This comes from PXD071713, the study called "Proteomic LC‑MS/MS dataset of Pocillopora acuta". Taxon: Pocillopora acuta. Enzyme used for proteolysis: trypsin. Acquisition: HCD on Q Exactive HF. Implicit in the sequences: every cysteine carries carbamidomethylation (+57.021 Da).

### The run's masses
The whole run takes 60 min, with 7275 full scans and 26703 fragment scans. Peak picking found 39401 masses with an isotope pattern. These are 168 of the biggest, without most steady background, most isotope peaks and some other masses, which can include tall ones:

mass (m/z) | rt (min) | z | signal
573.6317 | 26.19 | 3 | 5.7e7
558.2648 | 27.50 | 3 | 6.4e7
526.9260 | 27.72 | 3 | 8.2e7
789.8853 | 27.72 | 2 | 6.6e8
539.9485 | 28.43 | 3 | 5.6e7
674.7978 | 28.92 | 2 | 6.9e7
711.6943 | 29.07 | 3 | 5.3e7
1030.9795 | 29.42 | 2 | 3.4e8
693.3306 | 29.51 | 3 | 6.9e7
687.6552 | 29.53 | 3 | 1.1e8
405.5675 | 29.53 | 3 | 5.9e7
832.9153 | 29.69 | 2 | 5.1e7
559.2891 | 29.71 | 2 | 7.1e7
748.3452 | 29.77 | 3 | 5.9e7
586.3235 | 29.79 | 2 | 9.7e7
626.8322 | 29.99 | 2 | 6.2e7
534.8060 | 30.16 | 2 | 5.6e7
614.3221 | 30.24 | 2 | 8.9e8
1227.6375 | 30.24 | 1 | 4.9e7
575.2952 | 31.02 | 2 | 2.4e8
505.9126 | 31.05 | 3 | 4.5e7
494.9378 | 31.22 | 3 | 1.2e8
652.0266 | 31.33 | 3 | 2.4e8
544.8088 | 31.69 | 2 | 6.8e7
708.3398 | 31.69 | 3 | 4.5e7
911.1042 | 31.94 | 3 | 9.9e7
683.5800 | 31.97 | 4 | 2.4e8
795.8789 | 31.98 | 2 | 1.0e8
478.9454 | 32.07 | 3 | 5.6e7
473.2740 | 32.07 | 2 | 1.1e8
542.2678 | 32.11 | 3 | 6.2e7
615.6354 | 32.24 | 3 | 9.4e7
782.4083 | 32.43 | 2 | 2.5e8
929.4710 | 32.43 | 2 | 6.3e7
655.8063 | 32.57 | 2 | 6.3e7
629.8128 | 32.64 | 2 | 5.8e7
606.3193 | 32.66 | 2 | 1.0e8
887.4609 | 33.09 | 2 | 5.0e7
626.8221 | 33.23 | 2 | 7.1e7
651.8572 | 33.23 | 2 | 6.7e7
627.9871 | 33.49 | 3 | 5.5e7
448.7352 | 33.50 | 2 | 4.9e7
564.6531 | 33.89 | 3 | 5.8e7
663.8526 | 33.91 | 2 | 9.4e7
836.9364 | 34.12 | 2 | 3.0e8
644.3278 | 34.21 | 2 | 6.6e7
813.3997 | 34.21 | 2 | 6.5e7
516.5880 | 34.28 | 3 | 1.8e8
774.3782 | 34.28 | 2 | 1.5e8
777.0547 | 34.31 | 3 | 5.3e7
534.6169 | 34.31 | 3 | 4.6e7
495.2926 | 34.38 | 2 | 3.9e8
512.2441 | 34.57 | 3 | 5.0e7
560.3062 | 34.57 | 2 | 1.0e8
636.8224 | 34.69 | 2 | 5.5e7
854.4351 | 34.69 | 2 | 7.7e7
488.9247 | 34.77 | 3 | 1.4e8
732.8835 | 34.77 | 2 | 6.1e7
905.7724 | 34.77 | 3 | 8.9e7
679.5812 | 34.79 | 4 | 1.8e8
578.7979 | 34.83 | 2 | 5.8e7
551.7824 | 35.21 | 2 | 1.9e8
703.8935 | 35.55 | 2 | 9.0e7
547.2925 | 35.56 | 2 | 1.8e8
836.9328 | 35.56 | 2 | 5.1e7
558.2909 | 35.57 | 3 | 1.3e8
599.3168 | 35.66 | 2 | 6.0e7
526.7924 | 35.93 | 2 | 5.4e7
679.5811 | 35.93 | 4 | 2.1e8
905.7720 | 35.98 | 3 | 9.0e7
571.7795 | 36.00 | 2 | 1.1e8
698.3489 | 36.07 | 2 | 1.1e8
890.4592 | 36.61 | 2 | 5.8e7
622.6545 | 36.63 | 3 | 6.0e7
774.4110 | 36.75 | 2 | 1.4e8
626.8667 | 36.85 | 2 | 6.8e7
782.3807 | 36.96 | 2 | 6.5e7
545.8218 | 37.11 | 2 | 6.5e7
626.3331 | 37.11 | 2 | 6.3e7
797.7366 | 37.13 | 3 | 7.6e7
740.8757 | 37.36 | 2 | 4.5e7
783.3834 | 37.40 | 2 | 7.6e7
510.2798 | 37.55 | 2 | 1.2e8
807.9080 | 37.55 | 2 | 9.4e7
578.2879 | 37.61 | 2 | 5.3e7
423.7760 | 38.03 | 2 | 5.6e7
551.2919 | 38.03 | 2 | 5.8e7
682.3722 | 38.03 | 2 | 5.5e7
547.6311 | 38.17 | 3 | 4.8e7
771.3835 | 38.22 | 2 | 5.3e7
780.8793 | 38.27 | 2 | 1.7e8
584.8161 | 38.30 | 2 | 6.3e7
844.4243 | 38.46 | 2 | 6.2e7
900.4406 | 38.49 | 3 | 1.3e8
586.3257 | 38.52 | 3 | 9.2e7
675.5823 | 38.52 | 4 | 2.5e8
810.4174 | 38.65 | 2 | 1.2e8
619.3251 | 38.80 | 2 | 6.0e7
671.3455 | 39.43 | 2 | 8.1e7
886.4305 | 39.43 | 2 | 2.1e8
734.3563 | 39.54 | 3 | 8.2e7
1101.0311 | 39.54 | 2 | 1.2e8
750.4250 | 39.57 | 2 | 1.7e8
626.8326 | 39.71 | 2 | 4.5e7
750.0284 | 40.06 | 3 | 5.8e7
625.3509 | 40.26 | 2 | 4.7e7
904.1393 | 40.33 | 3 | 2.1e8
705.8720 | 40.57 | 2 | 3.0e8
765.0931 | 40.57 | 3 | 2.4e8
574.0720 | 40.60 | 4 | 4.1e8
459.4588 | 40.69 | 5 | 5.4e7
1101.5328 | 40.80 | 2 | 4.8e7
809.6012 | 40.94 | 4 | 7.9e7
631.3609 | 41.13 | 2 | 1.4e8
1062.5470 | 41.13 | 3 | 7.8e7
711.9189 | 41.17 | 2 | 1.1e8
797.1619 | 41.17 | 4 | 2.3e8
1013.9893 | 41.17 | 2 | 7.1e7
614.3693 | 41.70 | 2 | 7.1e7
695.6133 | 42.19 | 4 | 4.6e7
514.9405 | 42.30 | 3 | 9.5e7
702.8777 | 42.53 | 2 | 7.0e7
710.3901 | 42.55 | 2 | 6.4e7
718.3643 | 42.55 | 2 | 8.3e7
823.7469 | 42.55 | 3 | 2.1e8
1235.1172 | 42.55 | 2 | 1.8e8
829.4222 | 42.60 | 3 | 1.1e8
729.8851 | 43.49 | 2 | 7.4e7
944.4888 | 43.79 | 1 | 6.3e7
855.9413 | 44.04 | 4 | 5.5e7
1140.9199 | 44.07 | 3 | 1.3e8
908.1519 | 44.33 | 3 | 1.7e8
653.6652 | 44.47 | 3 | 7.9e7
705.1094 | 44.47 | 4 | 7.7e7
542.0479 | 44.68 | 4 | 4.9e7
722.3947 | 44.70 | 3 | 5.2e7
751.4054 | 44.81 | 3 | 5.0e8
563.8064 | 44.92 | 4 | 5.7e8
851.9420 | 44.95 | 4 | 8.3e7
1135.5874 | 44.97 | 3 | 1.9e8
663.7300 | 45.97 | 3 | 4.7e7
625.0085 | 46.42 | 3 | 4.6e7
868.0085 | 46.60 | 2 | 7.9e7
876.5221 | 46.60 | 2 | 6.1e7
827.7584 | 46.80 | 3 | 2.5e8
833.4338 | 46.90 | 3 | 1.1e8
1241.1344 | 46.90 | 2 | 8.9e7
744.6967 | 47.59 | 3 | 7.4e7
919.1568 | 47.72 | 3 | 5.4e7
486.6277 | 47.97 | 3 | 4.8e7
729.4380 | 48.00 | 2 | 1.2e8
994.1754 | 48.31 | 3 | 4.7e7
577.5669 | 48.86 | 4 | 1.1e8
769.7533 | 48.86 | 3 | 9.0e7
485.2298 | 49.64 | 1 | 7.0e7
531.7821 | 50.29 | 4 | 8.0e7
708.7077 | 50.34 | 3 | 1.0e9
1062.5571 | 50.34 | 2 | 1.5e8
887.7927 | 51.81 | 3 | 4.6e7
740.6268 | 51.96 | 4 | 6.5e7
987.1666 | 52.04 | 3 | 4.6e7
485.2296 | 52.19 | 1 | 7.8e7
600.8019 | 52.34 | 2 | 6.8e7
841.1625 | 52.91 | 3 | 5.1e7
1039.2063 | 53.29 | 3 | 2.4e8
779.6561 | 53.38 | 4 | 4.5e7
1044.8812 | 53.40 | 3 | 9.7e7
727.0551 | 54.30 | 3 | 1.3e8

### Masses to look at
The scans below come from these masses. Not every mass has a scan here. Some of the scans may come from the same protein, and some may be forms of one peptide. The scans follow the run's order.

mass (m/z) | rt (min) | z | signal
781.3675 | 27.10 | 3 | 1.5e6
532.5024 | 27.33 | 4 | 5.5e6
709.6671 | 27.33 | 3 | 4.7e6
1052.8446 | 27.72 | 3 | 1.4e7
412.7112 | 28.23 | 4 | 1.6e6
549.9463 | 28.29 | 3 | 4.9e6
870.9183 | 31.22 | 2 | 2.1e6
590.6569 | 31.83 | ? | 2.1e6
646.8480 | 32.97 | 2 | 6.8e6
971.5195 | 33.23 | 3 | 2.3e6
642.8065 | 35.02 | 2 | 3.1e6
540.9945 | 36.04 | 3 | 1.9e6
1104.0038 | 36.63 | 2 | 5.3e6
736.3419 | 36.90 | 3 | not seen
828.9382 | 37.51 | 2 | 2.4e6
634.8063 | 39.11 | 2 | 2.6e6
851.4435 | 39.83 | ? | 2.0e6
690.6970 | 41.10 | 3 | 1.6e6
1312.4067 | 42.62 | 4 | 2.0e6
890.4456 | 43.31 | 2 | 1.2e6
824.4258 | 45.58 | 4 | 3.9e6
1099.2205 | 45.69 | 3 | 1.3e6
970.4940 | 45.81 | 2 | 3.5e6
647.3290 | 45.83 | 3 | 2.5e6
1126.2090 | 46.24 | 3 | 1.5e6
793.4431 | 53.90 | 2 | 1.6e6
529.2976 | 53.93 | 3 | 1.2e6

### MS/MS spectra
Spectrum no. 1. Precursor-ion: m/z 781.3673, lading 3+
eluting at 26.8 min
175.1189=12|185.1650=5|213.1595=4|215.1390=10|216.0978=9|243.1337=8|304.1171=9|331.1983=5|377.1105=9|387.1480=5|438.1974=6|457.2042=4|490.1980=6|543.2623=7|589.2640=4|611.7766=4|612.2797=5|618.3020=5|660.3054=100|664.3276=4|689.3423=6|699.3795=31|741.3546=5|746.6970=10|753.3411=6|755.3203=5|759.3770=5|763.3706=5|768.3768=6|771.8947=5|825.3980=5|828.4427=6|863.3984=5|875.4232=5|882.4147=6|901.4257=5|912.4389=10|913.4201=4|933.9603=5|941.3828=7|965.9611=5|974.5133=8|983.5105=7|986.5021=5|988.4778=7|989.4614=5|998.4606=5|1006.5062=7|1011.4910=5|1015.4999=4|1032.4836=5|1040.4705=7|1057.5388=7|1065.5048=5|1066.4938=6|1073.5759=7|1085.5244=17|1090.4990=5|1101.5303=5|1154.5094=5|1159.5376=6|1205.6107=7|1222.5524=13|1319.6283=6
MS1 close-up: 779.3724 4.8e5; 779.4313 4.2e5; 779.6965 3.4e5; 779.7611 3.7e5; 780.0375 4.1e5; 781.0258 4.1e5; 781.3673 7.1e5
Matched peaks:
175.1189	y1
699.3795	y7
901.4257	y9
988.4778	y10
1085.5244	y11
543.2623	y11 2+
490.1980	b4
755.3203	b6
941.3828	b7
1040.4705	b8
1154.5094	b9
Assignment: M[+15.9949]DQVHQWVNTPSSDPAGLGER as its M+2 isotope, 98%

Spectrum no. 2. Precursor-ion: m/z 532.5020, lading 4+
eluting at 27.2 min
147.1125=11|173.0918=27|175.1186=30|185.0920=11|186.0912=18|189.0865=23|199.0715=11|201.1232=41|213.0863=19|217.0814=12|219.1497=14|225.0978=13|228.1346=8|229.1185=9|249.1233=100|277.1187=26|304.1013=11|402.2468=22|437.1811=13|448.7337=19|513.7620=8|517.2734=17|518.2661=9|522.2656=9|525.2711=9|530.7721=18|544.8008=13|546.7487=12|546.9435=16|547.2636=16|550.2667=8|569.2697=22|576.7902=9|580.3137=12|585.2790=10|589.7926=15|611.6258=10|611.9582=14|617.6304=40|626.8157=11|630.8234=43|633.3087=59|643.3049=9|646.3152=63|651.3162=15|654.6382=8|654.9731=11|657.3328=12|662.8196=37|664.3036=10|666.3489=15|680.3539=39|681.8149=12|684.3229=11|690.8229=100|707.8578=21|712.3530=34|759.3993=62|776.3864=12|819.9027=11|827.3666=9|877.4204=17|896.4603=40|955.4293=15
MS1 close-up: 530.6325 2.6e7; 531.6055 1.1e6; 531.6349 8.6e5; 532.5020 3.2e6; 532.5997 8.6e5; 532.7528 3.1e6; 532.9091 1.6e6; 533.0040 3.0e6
Matched peaks:
175.1186	y1
402.2468	y3
517.2734	y4
646.3152	y5
759.3993	y6
896.4603	y7
448.7337	y7 2+
651.3162	y10 2+
707.8578	y11 2+
776.3864	y12 2+
819.9027	y13 2+
546.9435	y13 3+
877.4204	y14 2+
585.2790	y14 3+
617.6304	y15 3+
277.1187	b2
249.1233	a2
437.1811	int(PDSH)
550.2667	int(PDSHL)
664.3036	int(PDSHLN)
Assignment: FEPDSHLNYQHLEDNIR, 99%

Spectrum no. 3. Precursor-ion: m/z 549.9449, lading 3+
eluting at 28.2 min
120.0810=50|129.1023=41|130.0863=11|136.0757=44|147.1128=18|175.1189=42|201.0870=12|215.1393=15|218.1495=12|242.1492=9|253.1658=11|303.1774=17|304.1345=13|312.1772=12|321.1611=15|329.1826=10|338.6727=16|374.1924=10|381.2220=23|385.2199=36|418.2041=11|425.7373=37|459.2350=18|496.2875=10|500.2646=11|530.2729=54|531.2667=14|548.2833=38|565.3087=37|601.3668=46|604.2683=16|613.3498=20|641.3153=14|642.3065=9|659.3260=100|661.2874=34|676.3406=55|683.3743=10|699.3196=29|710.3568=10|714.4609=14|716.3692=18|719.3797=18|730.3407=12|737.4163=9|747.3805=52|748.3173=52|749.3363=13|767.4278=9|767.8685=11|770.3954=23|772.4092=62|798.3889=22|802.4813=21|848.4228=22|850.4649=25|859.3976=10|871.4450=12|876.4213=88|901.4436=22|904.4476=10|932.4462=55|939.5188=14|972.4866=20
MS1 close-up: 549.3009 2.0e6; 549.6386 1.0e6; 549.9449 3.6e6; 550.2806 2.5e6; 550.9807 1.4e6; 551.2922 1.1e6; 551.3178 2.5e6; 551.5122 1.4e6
Matched peaks:
175.1189	y1
312.1772	y2
659.3260	y5
772.4092	y6
901.4436	y7
972.4866	y8
385.2199	b3
548.2833	b4
676.3406	b5
338.6727	b5 2+
747.3805	b6
374.1924	b6 2+
876.4213	b7
641.3153	y5-H2O
642.3065	y5-NH3
321.1611	y5-H2O 2+
253.1658	b2-NH3
859.3976	b7-NH3
719.3797	a6
848.4228	a7
201.0870	int(AE)
120.0810	Imm-F
136.0757	Imm-Y
Assignment: RLDYQAEIEAFHR, 99%

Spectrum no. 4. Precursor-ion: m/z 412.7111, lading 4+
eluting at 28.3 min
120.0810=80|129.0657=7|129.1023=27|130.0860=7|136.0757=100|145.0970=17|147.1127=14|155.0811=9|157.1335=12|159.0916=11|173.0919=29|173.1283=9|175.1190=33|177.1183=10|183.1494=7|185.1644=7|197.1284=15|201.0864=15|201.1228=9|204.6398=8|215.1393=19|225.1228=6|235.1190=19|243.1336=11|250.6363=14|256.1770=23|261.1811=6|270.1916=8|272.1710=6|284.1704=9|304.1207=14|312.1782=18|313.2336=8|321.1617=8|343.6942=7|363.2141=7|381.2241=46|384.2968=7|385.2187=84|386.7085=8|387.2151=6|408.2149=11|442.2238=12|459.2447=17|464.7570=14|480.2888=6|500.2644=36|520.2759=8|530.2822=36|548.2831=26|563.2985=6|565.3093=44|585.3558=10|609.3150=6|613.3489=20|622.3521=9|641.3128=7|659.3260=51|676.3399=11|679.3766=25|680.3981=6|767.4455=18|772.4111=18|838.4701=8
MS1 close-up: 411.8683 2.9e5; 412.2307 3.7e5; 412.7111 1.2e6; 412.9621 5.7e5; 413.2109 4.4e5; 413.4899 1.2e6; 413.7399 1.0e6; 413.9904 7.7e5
The same neutral mass as scan 3, at another charge and at about the same time. Shared peaks include scan 3's b3, b4, b5, y1, y2, y5 and y6.
Matched peaks:
175.1190	y1
312.1782	y2
459.2447	y3
530.2822	y4
659.3260	y5
772.4111	y6
386.7085	y6 2+
270.1916	b2
385.2187	b3
548.2831	b4
676.3399	b5
442.2238	y3-NH3
641.3128	y5-H2O
321.1617	y5-H2O 2+
173.0919	int(AE-CO)
201.0864	int(AE)
215.1393	int(EI-CO)
225.1228	int(EI-H2O)
243.1336	int(EI)
120.0810	Imm-F
136.0757	Imm-Y
Assignment: RLDYQAEIEAFHR, 99%
Another precursor seems to contribute: RVPM[+15.9949]IVTASSLVPHK [z=4] - y1 147.1127, b2 256.1770, y2 284.1704, y3 381.2241, b4 500.2644, b5 613.3489, y7 767.4455

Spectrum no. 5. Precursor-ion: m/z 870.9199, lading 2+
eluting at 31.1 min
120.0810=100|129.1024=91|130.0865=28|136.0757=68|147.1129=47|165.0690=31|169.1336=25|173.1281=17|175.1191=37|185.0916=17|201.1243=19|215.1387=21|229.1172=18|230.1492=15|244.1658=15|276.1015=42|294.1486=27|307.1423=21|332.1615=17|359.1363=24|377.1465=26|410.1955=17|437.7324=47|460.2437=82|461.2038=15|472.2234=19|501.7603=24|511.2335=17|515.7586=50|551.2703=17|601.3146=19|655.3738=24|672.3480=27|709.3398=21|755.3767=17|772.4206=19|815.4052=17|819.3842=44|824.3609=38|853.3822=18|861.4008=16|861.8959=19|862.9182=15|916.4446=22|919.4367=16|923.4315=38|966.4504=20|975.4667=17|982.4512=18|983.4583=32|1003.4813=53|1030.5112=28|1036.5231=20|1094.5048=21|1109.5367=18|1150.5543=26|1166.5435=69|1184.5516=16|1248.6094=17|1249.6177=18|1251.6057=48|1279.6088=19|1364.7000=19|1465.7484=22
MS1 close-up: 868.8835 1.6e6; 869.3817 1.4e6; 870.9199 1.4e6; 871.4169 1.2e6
Matched peaks:
147.1129	y1
551.2703	y5
709.3398	y7
824.3609	y8
923.4315	y9
1036.5231	y10
1150.5543	y11
1251.6057	y12
1364.7000	y13
1465.7484	y14
276.1015	b2
377.1465	b3
129.1024	y1-H2O
130.0865	y1-NH3
359.1363	b3-H2O
472.2234	b4-H2O
Assignment: M[+15.9949]QTLTNLVDSATDTSK, 99%

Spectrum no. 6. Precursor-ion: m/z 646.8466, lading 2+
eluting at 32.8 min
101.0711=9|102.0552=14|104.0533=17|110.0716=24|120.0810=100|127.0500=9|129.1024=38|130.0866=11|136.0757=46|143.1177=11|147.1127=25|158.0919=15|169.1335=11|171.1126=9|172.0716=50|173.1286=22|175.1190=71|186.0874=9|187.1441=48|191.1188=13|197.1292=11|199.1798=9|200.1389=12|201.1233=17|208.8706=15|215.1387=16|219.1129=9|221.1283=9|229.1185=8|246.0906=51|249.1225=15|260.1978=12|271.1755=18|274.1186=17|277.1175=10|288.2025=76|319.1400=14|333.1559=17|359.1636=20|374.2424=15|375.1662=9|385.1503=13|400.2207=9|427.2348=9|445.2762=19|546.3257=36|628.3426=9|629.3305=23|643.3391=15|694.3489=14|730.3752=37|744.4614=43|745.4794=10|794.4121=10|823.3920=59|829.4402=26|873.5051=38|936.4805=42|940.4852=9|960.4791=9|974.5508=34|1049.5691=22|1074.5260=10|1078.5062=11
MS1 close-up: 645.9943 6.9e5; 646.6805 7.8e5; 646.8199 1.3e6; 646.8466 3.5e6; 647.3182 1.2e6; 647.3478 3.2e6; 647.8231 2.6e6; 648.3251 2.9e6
Matched peaks:
147.1127	y1
260.1978	y2
374.2424	y3
445.2762	y4
546.3257	y5
744.4614	y7
873.5051	y8
974.5508	y9
172.0716	b2
319.1400	b3
129.1024	y1-H2O
130.0866	y1-NH3
400.2207	int(TANL)
102.0552	Imm-E
120.0810	Imm-F
Assignment: GNFTEVVTANLK, 99%
Another precursor seems to contribute: AFNMVSPEELR [z=2] - y1 175.1190, b2 219.1129, y2 288.2025, b3 333.1559, y5 643.3391, y6 730.3752, y7 829.4402, y8 960.4791, y9 1074.5260

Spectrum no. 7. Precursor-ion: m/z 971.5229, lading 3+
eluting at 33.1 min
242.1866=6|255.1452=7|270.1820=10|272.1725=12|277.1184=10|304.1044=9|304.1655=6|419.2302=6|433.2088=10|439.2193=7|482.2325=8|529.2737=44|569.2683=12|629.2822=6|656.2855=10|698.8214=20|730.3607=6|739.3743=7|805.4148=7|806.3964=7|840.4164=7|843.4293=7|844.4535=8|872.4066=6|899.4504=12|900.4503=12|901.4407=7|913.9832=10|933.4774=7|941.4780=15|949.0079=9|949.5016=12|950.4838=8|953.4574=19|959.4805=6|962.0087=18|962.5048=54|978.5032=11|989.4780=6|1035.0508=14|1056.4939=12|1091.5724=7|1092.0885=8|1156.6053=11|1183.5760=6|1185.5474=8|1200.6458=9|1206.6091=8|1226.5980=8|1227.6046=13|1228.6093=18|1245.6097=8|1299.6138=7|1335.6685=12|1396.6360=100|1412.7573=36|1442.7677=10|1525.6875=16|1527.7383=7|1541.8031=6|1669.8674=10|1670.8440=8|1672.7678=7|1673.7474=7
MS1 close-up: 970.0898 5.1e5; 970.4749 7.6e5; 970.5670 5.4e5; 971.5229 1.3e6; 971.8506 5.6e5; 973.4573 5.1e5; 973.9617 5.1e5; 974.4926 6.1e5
Matched peaks:
844.4535	y9
959.4805	y10
1200.6458	y12
1442.7677	y14
1541.8031	y15
913.9832	y18 2+
978.5032	y19 2+
1035.0508	y20 2+
1091.5724	y21 2+
1335.6685	y25 2+
933.4774	y26 3+
242.1866	b2
730.3607	b6
843.4293	b7
941.4780	y10-H2O
Assignment: IKEETEIIEGEVVEIQIDRPASGTGAK as its M+1 isotope, 90%

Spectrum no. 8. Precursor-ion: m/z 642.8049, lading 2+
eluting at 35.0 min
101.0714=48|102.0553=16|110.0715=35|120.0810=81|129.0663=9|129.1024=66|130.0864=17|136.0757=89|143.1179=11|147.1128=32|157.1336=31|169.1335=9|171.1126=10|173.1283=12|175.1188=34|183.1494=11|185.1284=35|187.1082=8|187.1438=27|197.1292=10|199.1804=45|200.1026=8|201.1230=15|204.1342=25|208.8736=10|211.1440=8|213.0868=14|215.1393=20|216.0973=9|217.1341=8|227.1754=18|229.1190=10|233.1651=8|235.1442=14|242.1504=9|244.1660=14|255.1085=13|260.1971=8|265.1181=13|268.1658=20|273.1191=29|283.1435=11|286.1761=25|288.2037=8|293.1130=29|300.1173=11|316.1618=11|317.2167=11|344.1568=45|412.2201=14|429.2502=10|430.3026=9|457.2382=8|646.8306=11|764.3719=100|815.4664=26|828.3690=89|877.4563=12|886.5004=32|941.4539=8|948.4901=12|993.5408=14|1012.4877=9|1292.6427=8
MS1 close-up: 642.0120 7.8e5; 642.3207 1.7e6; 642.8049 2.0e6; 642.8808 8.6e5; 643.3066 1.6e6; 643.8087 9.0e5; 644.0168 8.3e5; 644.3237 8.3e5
Matched peaks:
175.1188	y1
828.3690	y6
941.4539	y7
1012.4877	y8
273.1191	b3
344.1568	b4
457.2382	b5
764.3719	y6-CH4SO
877.4563	y7-CH4SO
948.4901	y8-CH4SO
255.1085	b3-H2O
316.1618	a4
429.2502	int(ALPF)
101.0714	Imm-Q
120.0810	Imm-F
Assignment: GSQALPFFM[+15.9949]DR, 90%

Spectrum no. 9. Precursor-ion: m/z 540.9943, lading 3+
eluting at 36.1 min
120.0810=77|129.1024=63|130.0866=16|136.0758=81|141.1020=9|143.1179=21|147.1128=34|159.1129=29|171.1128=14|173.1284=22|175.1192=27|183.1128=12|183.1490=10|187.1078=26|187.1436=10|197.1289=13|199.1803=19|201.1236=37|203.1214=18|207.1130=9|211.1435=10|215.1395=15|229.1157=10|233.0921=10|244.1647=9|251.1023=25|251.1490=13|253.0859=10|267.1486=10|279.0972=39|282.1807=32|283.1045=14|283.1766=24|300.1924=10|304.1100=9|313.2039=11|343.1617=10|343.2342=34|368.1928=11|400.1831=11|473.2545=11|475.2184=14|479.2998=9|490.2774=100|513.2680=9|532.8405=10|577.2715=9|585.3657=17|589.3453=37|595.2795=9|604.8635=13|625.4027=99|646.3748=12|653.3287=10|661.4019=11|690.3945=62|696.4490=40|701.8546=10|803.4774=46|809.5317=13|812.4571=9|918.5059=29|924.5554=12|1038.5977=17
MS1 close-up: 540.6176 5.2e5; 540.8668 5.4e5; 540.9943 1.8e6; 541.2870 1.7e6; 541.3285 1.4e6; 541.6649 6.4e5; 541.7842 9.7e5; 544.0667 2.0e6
Matched peaks:
147.1128	y1
343.2342	y3
625.4027	y6
313.2039	y6 2+
696.4490	y7
809.5317	y8
924.5554	y9
1038.5977	y10
604.8635	y12 2+
661.4019	y13 2+
187.1078	b2
300.1924	b3
812.4571	b8
129.1024	y1-H2O
130.0866	y1-NH3
282.1807	b3-H2O
159.1129	a2
283.1766	int(PGK)
343.1617	int(LND)
400.1831	int(GLND)
479.2998	int(PGKPV)
Assignment: VSLLGLNDLAPGKPVK, 99%

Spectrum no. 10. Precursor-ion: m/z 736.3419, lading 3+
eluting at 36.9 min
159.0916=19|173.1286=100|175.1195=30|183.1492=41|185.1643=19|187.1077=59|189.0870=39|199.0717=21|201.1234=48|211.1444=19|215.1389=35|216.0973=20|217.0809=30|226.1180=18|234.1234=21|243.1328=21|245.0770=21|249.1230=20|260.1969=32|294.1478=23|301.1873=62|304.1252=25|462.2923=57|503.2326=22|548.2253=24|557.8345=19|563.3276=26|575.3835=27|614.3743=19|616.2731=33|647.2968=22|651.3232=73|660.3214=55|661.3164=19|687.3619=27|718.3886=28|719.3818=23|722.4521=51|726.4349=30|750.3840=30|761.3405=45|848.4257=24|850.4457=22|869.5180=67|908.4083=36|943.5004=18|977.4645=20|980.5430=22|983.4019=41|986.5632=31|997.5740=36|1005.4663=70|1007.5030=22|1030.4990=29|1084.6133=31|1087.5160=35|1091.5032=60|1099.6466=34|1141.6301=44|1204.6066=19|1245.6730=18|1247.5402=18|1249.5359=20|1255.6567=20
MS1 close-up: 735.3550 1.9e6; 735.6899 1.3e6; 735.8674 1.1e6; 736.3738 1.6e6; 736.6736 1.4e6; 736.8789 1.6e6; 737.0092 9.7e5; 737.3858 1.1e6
Matched peaks:
175.1195	y1
660.3214	y5
1030.4990	y8
1087.5160	y9
1247.5402	y10
249.1230	a2
159.0916	Imm-W
Assignment: EFGGTVLANACGPCIGQWNR, 90%
Another precursor seems to contribute: IADCGVIEVDEPFNVERED [z=3] - y5 647.2968, y6 761.3405, y7 908.4083, y8 1005.4663, y10 1249.5359

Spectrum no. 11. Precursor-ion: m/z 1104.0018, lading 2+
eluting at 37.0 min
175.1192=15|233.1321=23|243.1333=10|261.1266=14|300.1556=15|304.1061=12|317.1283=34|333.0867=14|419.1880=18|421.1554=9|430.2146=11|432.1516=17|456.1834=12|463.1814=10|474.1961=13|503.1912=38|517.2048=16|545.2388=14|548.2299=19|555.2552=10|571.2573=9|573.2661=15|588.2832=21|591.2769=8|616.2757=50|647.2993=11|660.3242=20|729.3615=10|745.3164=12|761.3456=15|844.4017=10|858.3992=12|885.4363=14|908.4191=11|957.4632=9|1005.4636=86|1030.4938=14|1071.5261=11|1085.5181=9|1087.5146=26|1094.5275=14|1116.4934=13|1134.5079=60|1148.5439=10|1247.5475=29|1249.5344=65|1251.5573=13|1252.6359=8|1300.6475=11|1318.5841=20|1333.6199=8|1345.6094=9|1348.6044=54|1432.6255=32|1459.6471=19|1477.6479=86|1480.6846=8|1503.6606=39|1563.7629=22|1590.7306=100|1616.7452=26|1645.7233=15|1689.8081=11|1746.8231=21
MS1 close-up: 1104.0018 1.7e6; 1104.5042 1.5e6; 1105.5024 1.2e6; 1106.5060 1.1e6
The same neutral mass as scan 10, in a different charge state and at about the same time. The peaks in common include scan 10's y1, y5, y8, y9 and y10.
Matched peaks:
175.1192	y1
660.3242	y5
1030.4938	y8
1087.5146	y9
1247.5475	y10
1318.5841	y11
1432.6255	y12
1503.6606	y13
1616.7452	y14
591.2769	b6
474.1961	b5-H2O
573.2661	b6-H2O
Assignment: EFGGTVLANACGPCIGQWNR, 90%
Another precursor seems to contribute: IADCGVIEVDEPFNVERED [z=2] - b3 300.1556, y3 419.1880, y4 548.2299, b6 616.2757, y5 647.2993, b7 729.3615, y6 761.3456, y7 908.4191, y8 1005.4636, y9 1134.5079, y10 1249.5344, y11 1348.6044, y12 1477.6479, y13 1590.7306, y14 1689.8081, y15 1746.8231

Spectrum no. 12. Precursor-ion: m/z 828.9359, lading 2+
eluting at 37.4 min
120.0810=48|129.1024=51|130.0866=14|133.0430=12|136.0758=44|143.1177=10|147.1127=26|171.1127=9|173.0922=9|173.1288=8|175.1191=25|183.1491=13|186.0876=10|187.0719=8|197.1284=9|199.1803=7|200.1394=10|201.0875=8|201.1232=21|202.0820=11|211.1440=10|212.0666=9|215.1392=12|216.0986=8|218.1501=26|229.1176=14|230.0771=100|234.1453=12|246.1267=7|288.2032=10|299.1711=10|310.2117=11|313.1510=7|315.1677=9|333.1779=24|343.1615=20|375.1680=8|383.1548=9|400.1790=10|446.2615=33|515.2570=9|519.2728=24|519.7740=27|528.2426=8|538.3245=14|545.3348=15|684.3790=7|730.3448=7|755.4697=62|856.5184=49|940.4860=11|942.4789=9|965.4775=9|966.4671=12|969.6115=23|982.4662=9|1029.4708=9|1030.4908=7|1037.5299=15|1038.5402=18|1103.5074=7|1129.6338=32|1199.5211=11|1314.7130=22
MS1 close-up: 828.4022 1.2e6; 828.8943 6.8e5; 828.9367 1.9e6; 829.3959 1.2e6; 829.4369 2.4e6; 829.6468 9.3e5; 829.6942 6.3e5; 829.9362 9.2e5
Matched peaks:
147.1127	y1
218.1501	y2
333.1779	y3
446.2615	y4
545.3348	y5
755.4697	y7
856.5184	y8
969.6115	y9
1129.6338	y10
1314.7130	y12
230.0771	b2
343.1615	b3
400.1790	b4
528.2426	b5
129.1024	y1-H2O
130.0866	y1-NH3
200.1394	y2-H2O
201.1232	y2-NH3
212.0666	b2-H2O
383.1548	b4-NH3
202.0820	a2
315.1677	a3
143.1177	int(LG-CO)
171.1127	int(LG)
183.1491	int(PL-CO)
186.0876	int(GQ)
187.0719	int(DA)
197.1284	int(IT-H2O)
211.1440	int(PL)
215.1392	int(IT)
229.1176	int(ID)
299.1711	int(LGQ)
310.2117	int(PLV)
375.1680	int(CIT)
538.3245	int(PLVID)
133.0430	Imm-C(cam)
Assignment: DNLGQCITPLVIDAK, 99%

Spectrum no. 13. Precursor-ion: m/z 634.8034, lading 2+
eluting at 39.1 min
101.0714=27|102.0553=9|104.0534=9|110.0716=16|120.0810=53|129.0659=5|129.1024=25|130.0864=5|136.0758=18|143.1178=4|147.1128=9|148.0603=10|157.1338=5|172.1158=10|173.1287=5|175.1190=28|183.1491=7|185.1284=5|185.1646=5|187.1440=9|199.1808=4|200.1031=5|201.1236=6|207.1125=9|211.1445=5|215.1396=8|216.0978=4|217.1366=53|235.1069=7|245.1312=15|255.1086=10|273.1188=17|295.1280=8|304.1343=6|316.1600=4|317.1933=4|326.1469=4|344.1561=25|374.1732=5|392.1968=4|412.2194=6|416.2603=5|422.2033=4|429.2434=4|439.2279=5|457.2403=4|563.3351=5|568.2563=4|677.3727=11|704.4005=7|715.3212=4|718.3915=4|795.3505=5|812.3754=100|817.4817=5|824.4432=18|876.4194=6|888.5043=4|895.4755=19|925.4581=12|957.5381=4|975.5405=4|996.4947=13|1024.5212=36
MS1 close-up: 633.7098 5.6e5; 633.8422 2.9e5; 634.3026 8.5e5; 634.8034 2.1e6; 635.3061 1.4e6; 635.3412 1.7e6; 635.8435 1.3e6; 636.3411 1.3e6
Relative to scan 8, the neutral mass is about 16.00 Da lighter. Shared peaks include scan 8's b3, b4, b5 and y1. Moved by the same mass: that scan's y6 to 812.3754, y7 to 925.4581, y8 to 996.4947.
Matched peaks:
175.1190	y1
568.2563	y4
715.3212	y5
812.3754	y6
925.4581	y7
996.4947	y8
273.1188	b3
344.1561	b4
457.2403	b5
795.3505	y6-NH3
255.1086	b3-H2O
326.1469	b4-H2O
439.2279	b5-H2O
316.1600	a4
429.2434	a5
392.1968	int(PFF)
101.0714	Imm-Q
104.0534	Imm-M
120.0810	Imm-F
Assignment: GSQALPFFMDR, 90%

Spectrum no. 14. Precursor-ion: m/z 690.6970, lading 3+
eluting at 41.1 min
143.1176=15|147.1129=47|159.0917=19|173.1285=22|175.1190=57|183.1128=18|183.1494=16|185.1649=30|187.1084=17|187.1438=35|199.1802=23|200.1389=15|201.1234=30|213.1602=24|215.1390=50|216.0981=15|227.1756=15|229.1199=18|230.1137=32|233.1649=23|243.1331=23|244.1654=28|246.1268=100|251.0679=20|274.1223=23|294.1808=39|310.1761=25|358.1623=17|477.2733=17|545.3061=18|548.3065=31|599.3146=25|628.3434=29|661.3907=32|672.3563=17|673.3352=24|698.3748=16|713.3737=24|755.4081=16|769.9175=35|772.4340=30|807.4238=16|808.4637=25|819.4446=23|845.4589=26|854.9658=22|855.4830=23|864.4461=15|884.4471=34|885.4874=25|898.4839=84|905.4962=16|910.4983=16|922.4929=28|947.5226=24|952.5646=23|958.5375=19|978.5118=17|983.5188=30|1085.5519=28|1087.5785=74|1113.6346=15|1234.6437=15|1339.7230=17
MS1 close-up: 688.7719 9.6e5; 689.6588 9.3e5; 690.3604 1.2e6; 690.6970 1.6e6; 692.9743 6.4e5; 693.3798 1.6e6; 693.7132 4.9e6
Matched peaks:
147.1129	y1
477.2733	y5
548.3065	y6
661.3907	y7
808.4637	y8
922.4929	y9
1085.5519	y10
200.1389	b2
755.4081	b7
884.4471	b8
983.5188	b9
201.1234	y2-NH3
183.1128	b2-NH3
230.1137	int(ASA)
Assignment: KAVDVNQEVYNFLATASAK as its M+2 isotope, 99%

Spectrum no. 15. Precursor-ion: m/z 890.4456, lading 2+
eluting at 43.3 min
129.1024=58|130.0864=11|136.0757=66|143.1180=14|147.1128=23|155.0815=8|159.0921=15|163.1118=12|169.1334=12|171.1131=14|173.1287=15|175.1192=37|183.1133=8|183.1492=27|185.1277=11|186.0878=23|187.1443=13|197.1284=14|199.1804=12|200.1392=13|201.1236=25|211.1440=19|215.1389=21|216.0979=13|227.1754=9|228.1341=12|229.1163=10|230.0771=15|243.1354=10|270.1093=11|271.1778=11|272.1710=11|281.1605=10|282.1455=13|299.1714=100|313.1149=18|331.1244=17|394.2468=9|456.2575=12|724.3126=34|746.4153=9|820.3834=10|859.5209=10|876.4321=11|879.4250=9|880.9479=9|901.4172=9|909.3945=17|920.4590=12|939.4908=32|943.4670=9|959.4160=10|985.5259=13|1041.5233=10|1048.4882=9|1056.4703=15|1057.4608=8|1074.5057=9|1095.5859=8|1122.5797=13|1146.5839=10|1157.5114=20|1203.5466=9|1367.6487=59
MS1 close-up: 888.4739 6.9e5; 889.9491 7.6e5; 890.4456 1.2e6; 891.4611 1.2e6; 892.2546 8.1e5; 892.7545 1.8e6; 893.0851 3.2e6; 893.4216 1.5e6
Matched peaks:
147.1128	y1
724.3126	y6
909.3945	y8
1056.4703	y9
1157.5114	y10
1367.6487	y12
186.0878	b2
299.1714	b3
129.1024	y1-H2O
130.0864	y1-NH3
281.1605	b3-H2O
282.1455	b3-NH3
394.2468	b4-H2O
271.1778	a3
880.9479	prec-H2O 2+
136.0757	Imm-Y
Assignment: QGLLPLTFANPSDYDK as its M+1 isotope, 90%

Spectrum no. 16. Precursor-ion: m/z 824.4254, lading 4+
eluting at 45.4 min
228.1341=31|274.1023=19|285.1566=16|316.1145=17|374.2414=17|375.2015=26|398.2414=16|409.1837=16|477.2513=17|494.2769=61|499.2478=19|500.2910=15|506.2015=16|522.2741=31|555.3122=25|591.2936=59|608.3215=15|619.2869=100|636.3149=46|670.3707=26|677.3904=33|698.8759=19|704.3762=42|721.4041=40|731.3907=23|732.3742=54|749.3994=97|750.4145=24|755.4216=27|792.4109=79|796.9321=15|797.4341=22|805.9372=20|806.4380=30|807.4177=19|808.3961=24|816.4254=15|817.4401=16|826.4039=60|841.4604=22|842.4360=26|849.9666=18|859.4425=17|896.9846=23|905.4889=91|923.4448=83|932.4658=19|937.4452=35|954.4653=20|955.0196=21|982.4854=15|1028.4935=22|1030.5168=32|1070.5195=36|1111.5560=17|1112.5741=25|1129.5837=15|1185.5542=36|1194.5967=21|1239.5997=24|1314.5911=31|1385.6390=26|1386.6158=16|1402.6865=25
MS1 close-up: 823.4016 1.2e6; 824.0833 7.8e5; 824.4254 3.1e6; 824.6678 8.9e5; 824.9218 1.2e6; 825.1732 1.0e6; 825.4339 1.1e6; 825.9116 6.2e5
Matched peaks:
374.2414	y3
677.3904	y6
792.4109	y7
923.4448	y8
1070.5195	y9
1185.5542	y10
1314.5911	y11
1385.6390	y12
842.4360	b7
698.8759	b12 2+
755.4216	b13 2+
805.9372	b14 2+
841.4604	b15 2+
905.4889	b16 2+
955.0196	b17 2+
1112.5741	b20 2+
477.2513	b8-NH3 2+
796.9321	b14-H2O 2+
797.4341	b14-NH3 2+
896.9846	b16-NH3 2+
316.1145	int(AED)
806.4380	b14 2+ 13C
Assignment: KLEELNDKLQNAITAQVAEDFMDTTTNLK as its M+1 isotope, 99%

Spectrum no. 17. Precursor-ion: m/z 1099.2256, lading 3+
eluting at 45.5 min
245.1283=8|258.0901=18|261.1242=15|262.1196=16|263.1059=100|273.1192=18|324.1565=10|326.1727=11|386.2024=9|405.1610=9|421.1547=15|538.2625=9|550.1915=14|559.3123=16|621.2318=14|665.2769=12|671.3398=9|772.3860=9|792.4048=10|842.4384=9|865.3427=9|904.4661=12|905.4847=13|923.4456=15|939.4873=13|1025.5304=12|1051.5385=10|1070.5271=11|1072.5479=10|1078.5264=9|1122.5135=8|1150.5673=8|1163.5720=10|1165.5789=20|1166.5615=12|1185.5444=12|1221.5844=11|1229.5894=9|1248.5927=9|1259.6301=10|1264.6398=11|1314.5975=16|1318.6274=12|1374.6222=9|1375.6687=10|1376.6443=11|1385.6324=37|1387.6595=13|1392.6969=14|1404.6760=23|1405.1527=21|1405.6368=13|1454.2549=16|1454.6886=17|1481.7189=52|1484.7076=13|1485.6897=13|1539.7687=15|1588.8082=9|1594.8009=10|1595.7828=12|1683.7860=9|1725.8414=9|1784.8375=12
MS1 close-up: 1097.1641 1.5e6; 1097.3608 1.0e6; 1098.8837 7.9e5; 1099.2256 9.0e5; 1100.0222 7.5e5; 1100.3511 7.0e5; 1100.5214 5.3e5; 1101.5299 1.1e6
Matched peaks:
792.4048	y7
923.4456	y8
1070.5271	y9
1185.5444	y10
1314.5975	y11
1385.6324	y12
1484.7076	y13
1683.7860	y15
1784.8375	y16
842.4384	b7
905.4847	b16 2+
559.3123	y5-NH3
Assignment: KLEELNDKLQNAITAQVAEDFMDTTTNLK as its M+2 isotope, 90%

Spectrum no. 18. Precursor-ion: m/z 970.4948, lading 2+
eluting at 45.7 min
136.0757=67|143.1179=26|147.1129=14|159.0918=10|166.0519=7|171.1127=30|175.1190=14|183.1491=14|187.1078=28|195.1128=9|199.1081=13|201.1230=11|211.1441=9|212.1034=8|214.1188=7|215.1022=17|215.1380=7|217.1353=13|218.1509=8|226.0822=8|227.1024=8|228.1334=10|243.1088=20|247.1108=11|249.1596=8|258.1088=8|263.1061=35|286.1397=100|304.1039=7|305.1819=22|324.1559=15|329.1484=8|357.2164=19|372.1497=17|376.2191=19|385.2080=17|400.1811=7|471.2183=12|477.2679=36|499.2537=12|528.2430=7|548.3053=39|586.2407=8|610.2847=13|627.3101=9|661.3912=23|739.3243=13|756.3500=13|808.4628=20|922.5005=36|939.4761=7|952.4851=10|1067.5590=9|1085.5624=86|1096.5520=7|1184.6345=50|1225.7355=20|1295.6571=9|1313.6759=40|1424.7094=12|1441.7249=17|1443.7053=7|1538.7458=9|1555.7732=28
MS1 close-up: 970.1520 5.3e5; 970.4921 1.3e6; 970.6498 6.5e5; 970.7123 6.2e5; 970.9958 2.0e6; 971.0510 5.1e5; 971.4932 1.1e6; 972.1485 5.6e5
Matched peaks:
147.1129	y1
218.1509	y2
305.1819	y3
376.2191	y4
477.2679	y5
548.3053	y6
661.3912	y7
808.4628	y8
922.5005	y9
1085.5624	y10
1184.6345	y11
1313.6759	y12
1441.7249	y13
1555.7732	y14
171.1127	b2
286.1397	b3
385.2080	b4
499.2537	b5
627.3101	b6
756.3500	b7
201.1230	y2-NH3
1067.5590	y10-H2O
1295.6571	y12-H2O
1424.7094	y13-NH3
1538.7458	y14-NH3
610.2847	b6-NH3
739.3243	b7-NH3
143.1179	a2
357.2164	a4
187.1078	int(VD-CO)
214.1188	int(VN)
215.1022	int(VD)
243.1088	int(NQ)
258.1088	int(QE)
329.1484	int(DVN)
372.1497	int(NQE)
471.2183	int(VNQE)
136.0757	Imm-Y
Assignment: AVDVNQEVYNFLATASAK, 99%

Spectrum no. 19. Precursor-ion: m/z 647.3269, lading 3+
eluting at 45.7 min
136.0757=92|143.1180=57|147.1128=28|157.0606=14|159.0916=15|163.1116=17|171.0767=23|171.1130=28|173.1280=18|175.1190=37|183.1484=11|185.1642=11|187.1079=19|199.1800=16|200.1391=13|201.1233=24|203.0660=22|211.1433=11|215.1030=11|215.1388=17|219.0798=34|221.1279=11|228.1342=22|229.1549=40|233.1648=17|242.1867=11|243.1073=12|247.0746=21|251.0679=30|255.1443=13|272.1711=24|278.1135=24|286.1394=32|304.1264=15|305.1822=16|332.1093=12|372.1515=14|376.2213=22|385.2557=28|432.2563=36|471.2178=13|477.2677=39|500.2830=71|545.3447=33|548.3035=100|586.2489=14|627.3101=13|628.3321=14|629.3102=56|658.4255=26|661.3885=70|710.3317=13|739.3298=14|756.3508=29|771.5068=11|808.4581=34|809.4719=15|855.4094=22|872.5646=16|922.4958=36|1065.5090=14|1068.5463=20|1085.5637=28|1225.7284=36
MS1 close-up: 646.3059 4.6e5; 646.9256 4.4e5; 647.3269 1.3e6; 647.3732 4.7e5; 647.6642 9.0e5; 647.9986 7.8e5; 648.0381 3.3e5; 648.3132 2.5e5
Same neutral mass as scan 18, at another charge and at about the same time. Shared peaks include scan 18's y3, y4, y5, y6, y7, y8, y9 and y10.
Matched peaks:
147.1128	y1
305.1822	y3
376.2213	y4
477.2677	y5
548.3035	y6
661.3885	y7
808.4581	y8
922.4958	y9
1085.5637	y10
171.1130	b2
286.1394	b3
627.3101	b6
756.3508	b7
200.1391	y2-H2O
201.1233	y2-NH3
1068.5463	y10-NH3
739.3298	b7-NH3
143.1180	a2
187.1079	int(VD-CO)
215.1030	int(VD)
243.1073	int(NQ)
278.1135	int(YN)
372.1515	int(NQE)
471.2178	int(VNQE)
136.0757	Imm-Y
Assignment: AVDVNQEVYNFLATASAK, 90%

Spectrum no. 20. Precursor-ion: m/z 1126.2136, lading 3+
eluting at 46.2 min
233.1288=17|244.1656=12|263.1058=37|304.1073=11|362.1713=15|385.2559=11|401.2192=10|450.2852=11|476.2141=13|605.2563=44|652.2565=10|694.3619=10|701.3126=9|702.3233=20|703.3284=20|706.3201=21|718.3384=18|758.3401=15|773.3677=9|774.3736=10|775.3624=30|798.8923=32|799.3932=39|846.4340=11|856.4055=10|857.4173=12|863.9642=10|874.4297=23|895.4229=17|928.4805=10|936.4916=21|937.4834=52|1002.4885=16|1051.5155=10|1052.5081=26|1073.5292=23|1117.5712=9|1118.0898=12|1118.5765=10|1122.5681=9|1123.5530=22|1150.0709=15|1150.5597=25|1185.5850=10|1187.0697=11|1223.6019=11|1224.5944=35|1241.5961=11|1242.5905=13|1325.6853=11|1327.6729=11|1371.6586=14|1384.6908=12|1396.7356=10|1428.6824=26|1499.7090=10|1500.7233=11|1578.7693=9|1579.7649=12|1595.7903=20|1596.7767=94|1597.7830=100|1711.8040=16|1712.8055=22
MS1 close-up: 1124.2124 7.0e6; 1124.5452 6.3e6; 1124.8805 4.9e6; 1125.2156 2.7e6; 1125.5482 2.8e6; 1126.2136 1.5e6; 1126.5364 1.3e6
Matched peaks:
244.1656	y2
895.4229	y7
718.3384	y12-H2O 2+
1596.7767	y29-H2O 2+
1499.7090	b27-NH3 2+
Assignment: YCVRPNSGFVEAGGVVEVAVM[+15.9949]LQPFEYDPK as its M+3 isotope, 25%

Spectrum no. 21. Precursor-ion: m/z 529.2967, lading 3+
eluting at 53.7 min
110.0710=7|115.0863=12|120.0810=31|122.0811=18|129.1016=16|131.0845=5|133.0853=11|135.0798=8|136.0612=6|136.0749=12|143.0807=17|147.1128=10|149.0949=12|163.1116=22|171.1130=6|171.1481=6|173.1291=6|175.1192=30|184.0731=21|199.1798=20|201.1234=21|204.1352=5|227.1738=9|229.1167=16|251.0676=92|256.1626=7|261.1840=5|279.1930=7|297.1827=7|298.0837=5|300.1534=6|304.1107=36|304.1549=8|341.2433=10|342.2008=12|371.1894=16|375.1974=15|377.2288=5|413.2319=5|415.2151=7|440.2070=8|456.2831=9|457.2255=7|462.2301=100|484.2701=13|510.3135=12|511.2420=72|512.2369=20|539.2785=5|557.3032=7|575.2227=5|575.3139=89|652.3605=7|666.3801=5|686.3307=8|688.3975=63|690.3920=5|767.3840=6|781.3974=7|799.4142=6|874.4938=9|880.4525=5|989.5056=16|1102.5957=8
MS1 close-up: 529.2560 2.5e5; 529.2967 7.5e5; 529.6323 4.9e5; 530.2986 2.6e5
Matched peaks:
175.1192	y1
304.1549	y2
375.1974	y3
462.2301	y4
575.3139	y5
688.3975	y6
874.4938	y8
989.5056	y9
1102.5957	y10
143.0807	b2
256.1626	b3
371.1894	b4
484.2701	b5
799.4142	b8
557.3032	y5-H2O
781.3974	b8-H2O
115.0863	a2
300.1534	int(ALD)
342.2008	int(LDI)
415.2151	int(LDSV)
457.2255	int(DILD)
Assignment: AALDILDSVLLSAER, 99%

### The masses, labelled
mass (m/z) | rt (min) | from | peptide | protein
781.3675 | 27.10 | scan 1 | M[+15.9949]DQVHQWVNTPSSDPAGLGER as its M+2 isotope | Vinculin (A0A3M6UC49)
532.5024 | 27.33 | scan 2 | FEPDSHLNYQHLEDNIR | Aconitate hydratase, mitochondrial (A0AAU9W8J2)
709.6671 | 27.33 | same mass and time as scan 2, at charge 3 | FEPDSHLNYQHLEDNIR | Aconitate hydratase, mitochondrial (A0AAU9W8J2)
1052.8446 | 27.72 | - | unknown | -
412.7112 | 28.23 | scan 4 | RLDYQAEIEAFHR | ATP synthase subunit b (A0A3M6UD64)
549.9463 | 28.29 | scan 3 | RLDYQAEIEAFHR | ATP synthase subunit b (A0A3M6UD64)
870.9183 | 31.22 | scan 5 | M[+15.9949]QTLTNLVDSATDTSK | Vinculin (A0A3M6UC49)
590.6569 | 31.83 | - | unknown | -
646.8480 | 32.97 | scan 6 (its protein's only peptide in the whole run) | GNFTEVVTANLK | MSP domain-containing protein (A0A3M6UBB0) (rests on one peptide)
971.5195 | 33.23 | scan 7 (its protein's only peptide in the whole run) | IKEETEIIEGEVVEIQIDRPASGTGAK as its M+1 isotope | RuvB-like helicase (A0AAU9XVY2) (rests on one peptide)
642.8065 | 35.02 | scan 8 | GSQALPFFM[+15.9949]DR | Uncharacterized protein (A0A3M6TDW3)
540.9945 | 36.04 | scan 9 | VSLLGLNDLAPGKPVK | Aconitate hydratase, mitochondrial (A0AAU9W8J2)
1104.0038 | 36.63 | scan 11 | EFGGTVLANACGPCIGQWNR | Aconitate hydratase, mitochondrial (A0AAU9W8J2)
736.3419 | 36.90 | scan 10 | EFGGTVLANACGPCIGQWNR | Aconitate hydratase, mitochondrial (A0AAU9W8J2)
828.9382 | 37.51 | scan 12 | DNLGQCITPLVIDAK | Vinculin (A0A3M6UC49)
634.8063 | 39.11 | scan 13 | GSQALPFFMDR | Uncharacterized protein (A0A3M6TDW3)
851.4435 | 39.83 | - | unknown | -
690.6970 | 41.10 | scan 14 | KAVDVNQEVYNFLATASAK as its M+2 isotope | Aconitate hydratase, mitochondrial (A0AAU9W8J2)
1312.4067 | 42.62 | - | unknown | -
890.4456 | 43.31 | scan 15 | QGLLPLTFANPSDYDK as its M+1 isotope | Aconitate hydratase, mitochondrial (A0AAU9W8J2)
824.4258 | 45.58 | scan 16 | KLEELNDKLQNAITAQVAEDFMDTTTNLK as its M+1 isotope | Vinculin (A0A3M6UC49)
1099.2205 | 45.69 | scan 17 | KLEELNDKLQNAITAQVAEDFMDTTTNLK as its M+2 isotope | Vinculin (A0A3M6UC49)
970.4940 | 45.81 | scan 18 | AVDVNQEVYNFLATASAK | Aconitate hydratase, mitochondrial (A0AAU9W8J2)
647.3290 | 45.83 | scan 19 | AVDVNQEVYNFLATASAK | Aconitate hydratase, mitochondrial (A0AAU9W8J2)
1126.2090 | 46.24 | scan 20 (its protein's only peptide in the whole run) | YCVRPNSGFVEAGGVVEVAVM[+15.9949]LQPFEYDPK as its M+3 isotope (only a guess) | MSP domain-containing protein (A0A3M6UBB0), if the peptide is right (rests on one peptide)
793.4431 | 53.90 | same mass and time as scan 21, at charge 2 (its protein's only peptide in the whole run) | AALDILDSVLLSAER | Uncharacterized protein (A0A3M6UQZ3) (rests on one peptide)
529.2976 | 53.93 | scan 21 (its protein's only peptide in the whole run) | AALDILDSVLLSAER | Uncharacterized protein (A0A3M6UQZ3) (rests on one peptide)

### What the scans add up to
- Scans 1, 5, 12, 16 and 17: 4 peptides of Vinculin (pdam_00004077, A0A3M6UC49, Pocillopora damicornis). These scans cover residues 388-408, 470-498, 603-618 and 685-699 of its 931 residues.
- Scans 2, 9, 10, 11, 14, 15, 18 and 19: 6 peptides of Aconitate hydratase, mitochondrial (PMEA_00002041, A0AAU9W8J2, Pocillopora meandrina). These scans cover residues 38-54, 143-161, 439-458, 703-718 and 725-740 of its 781 residues.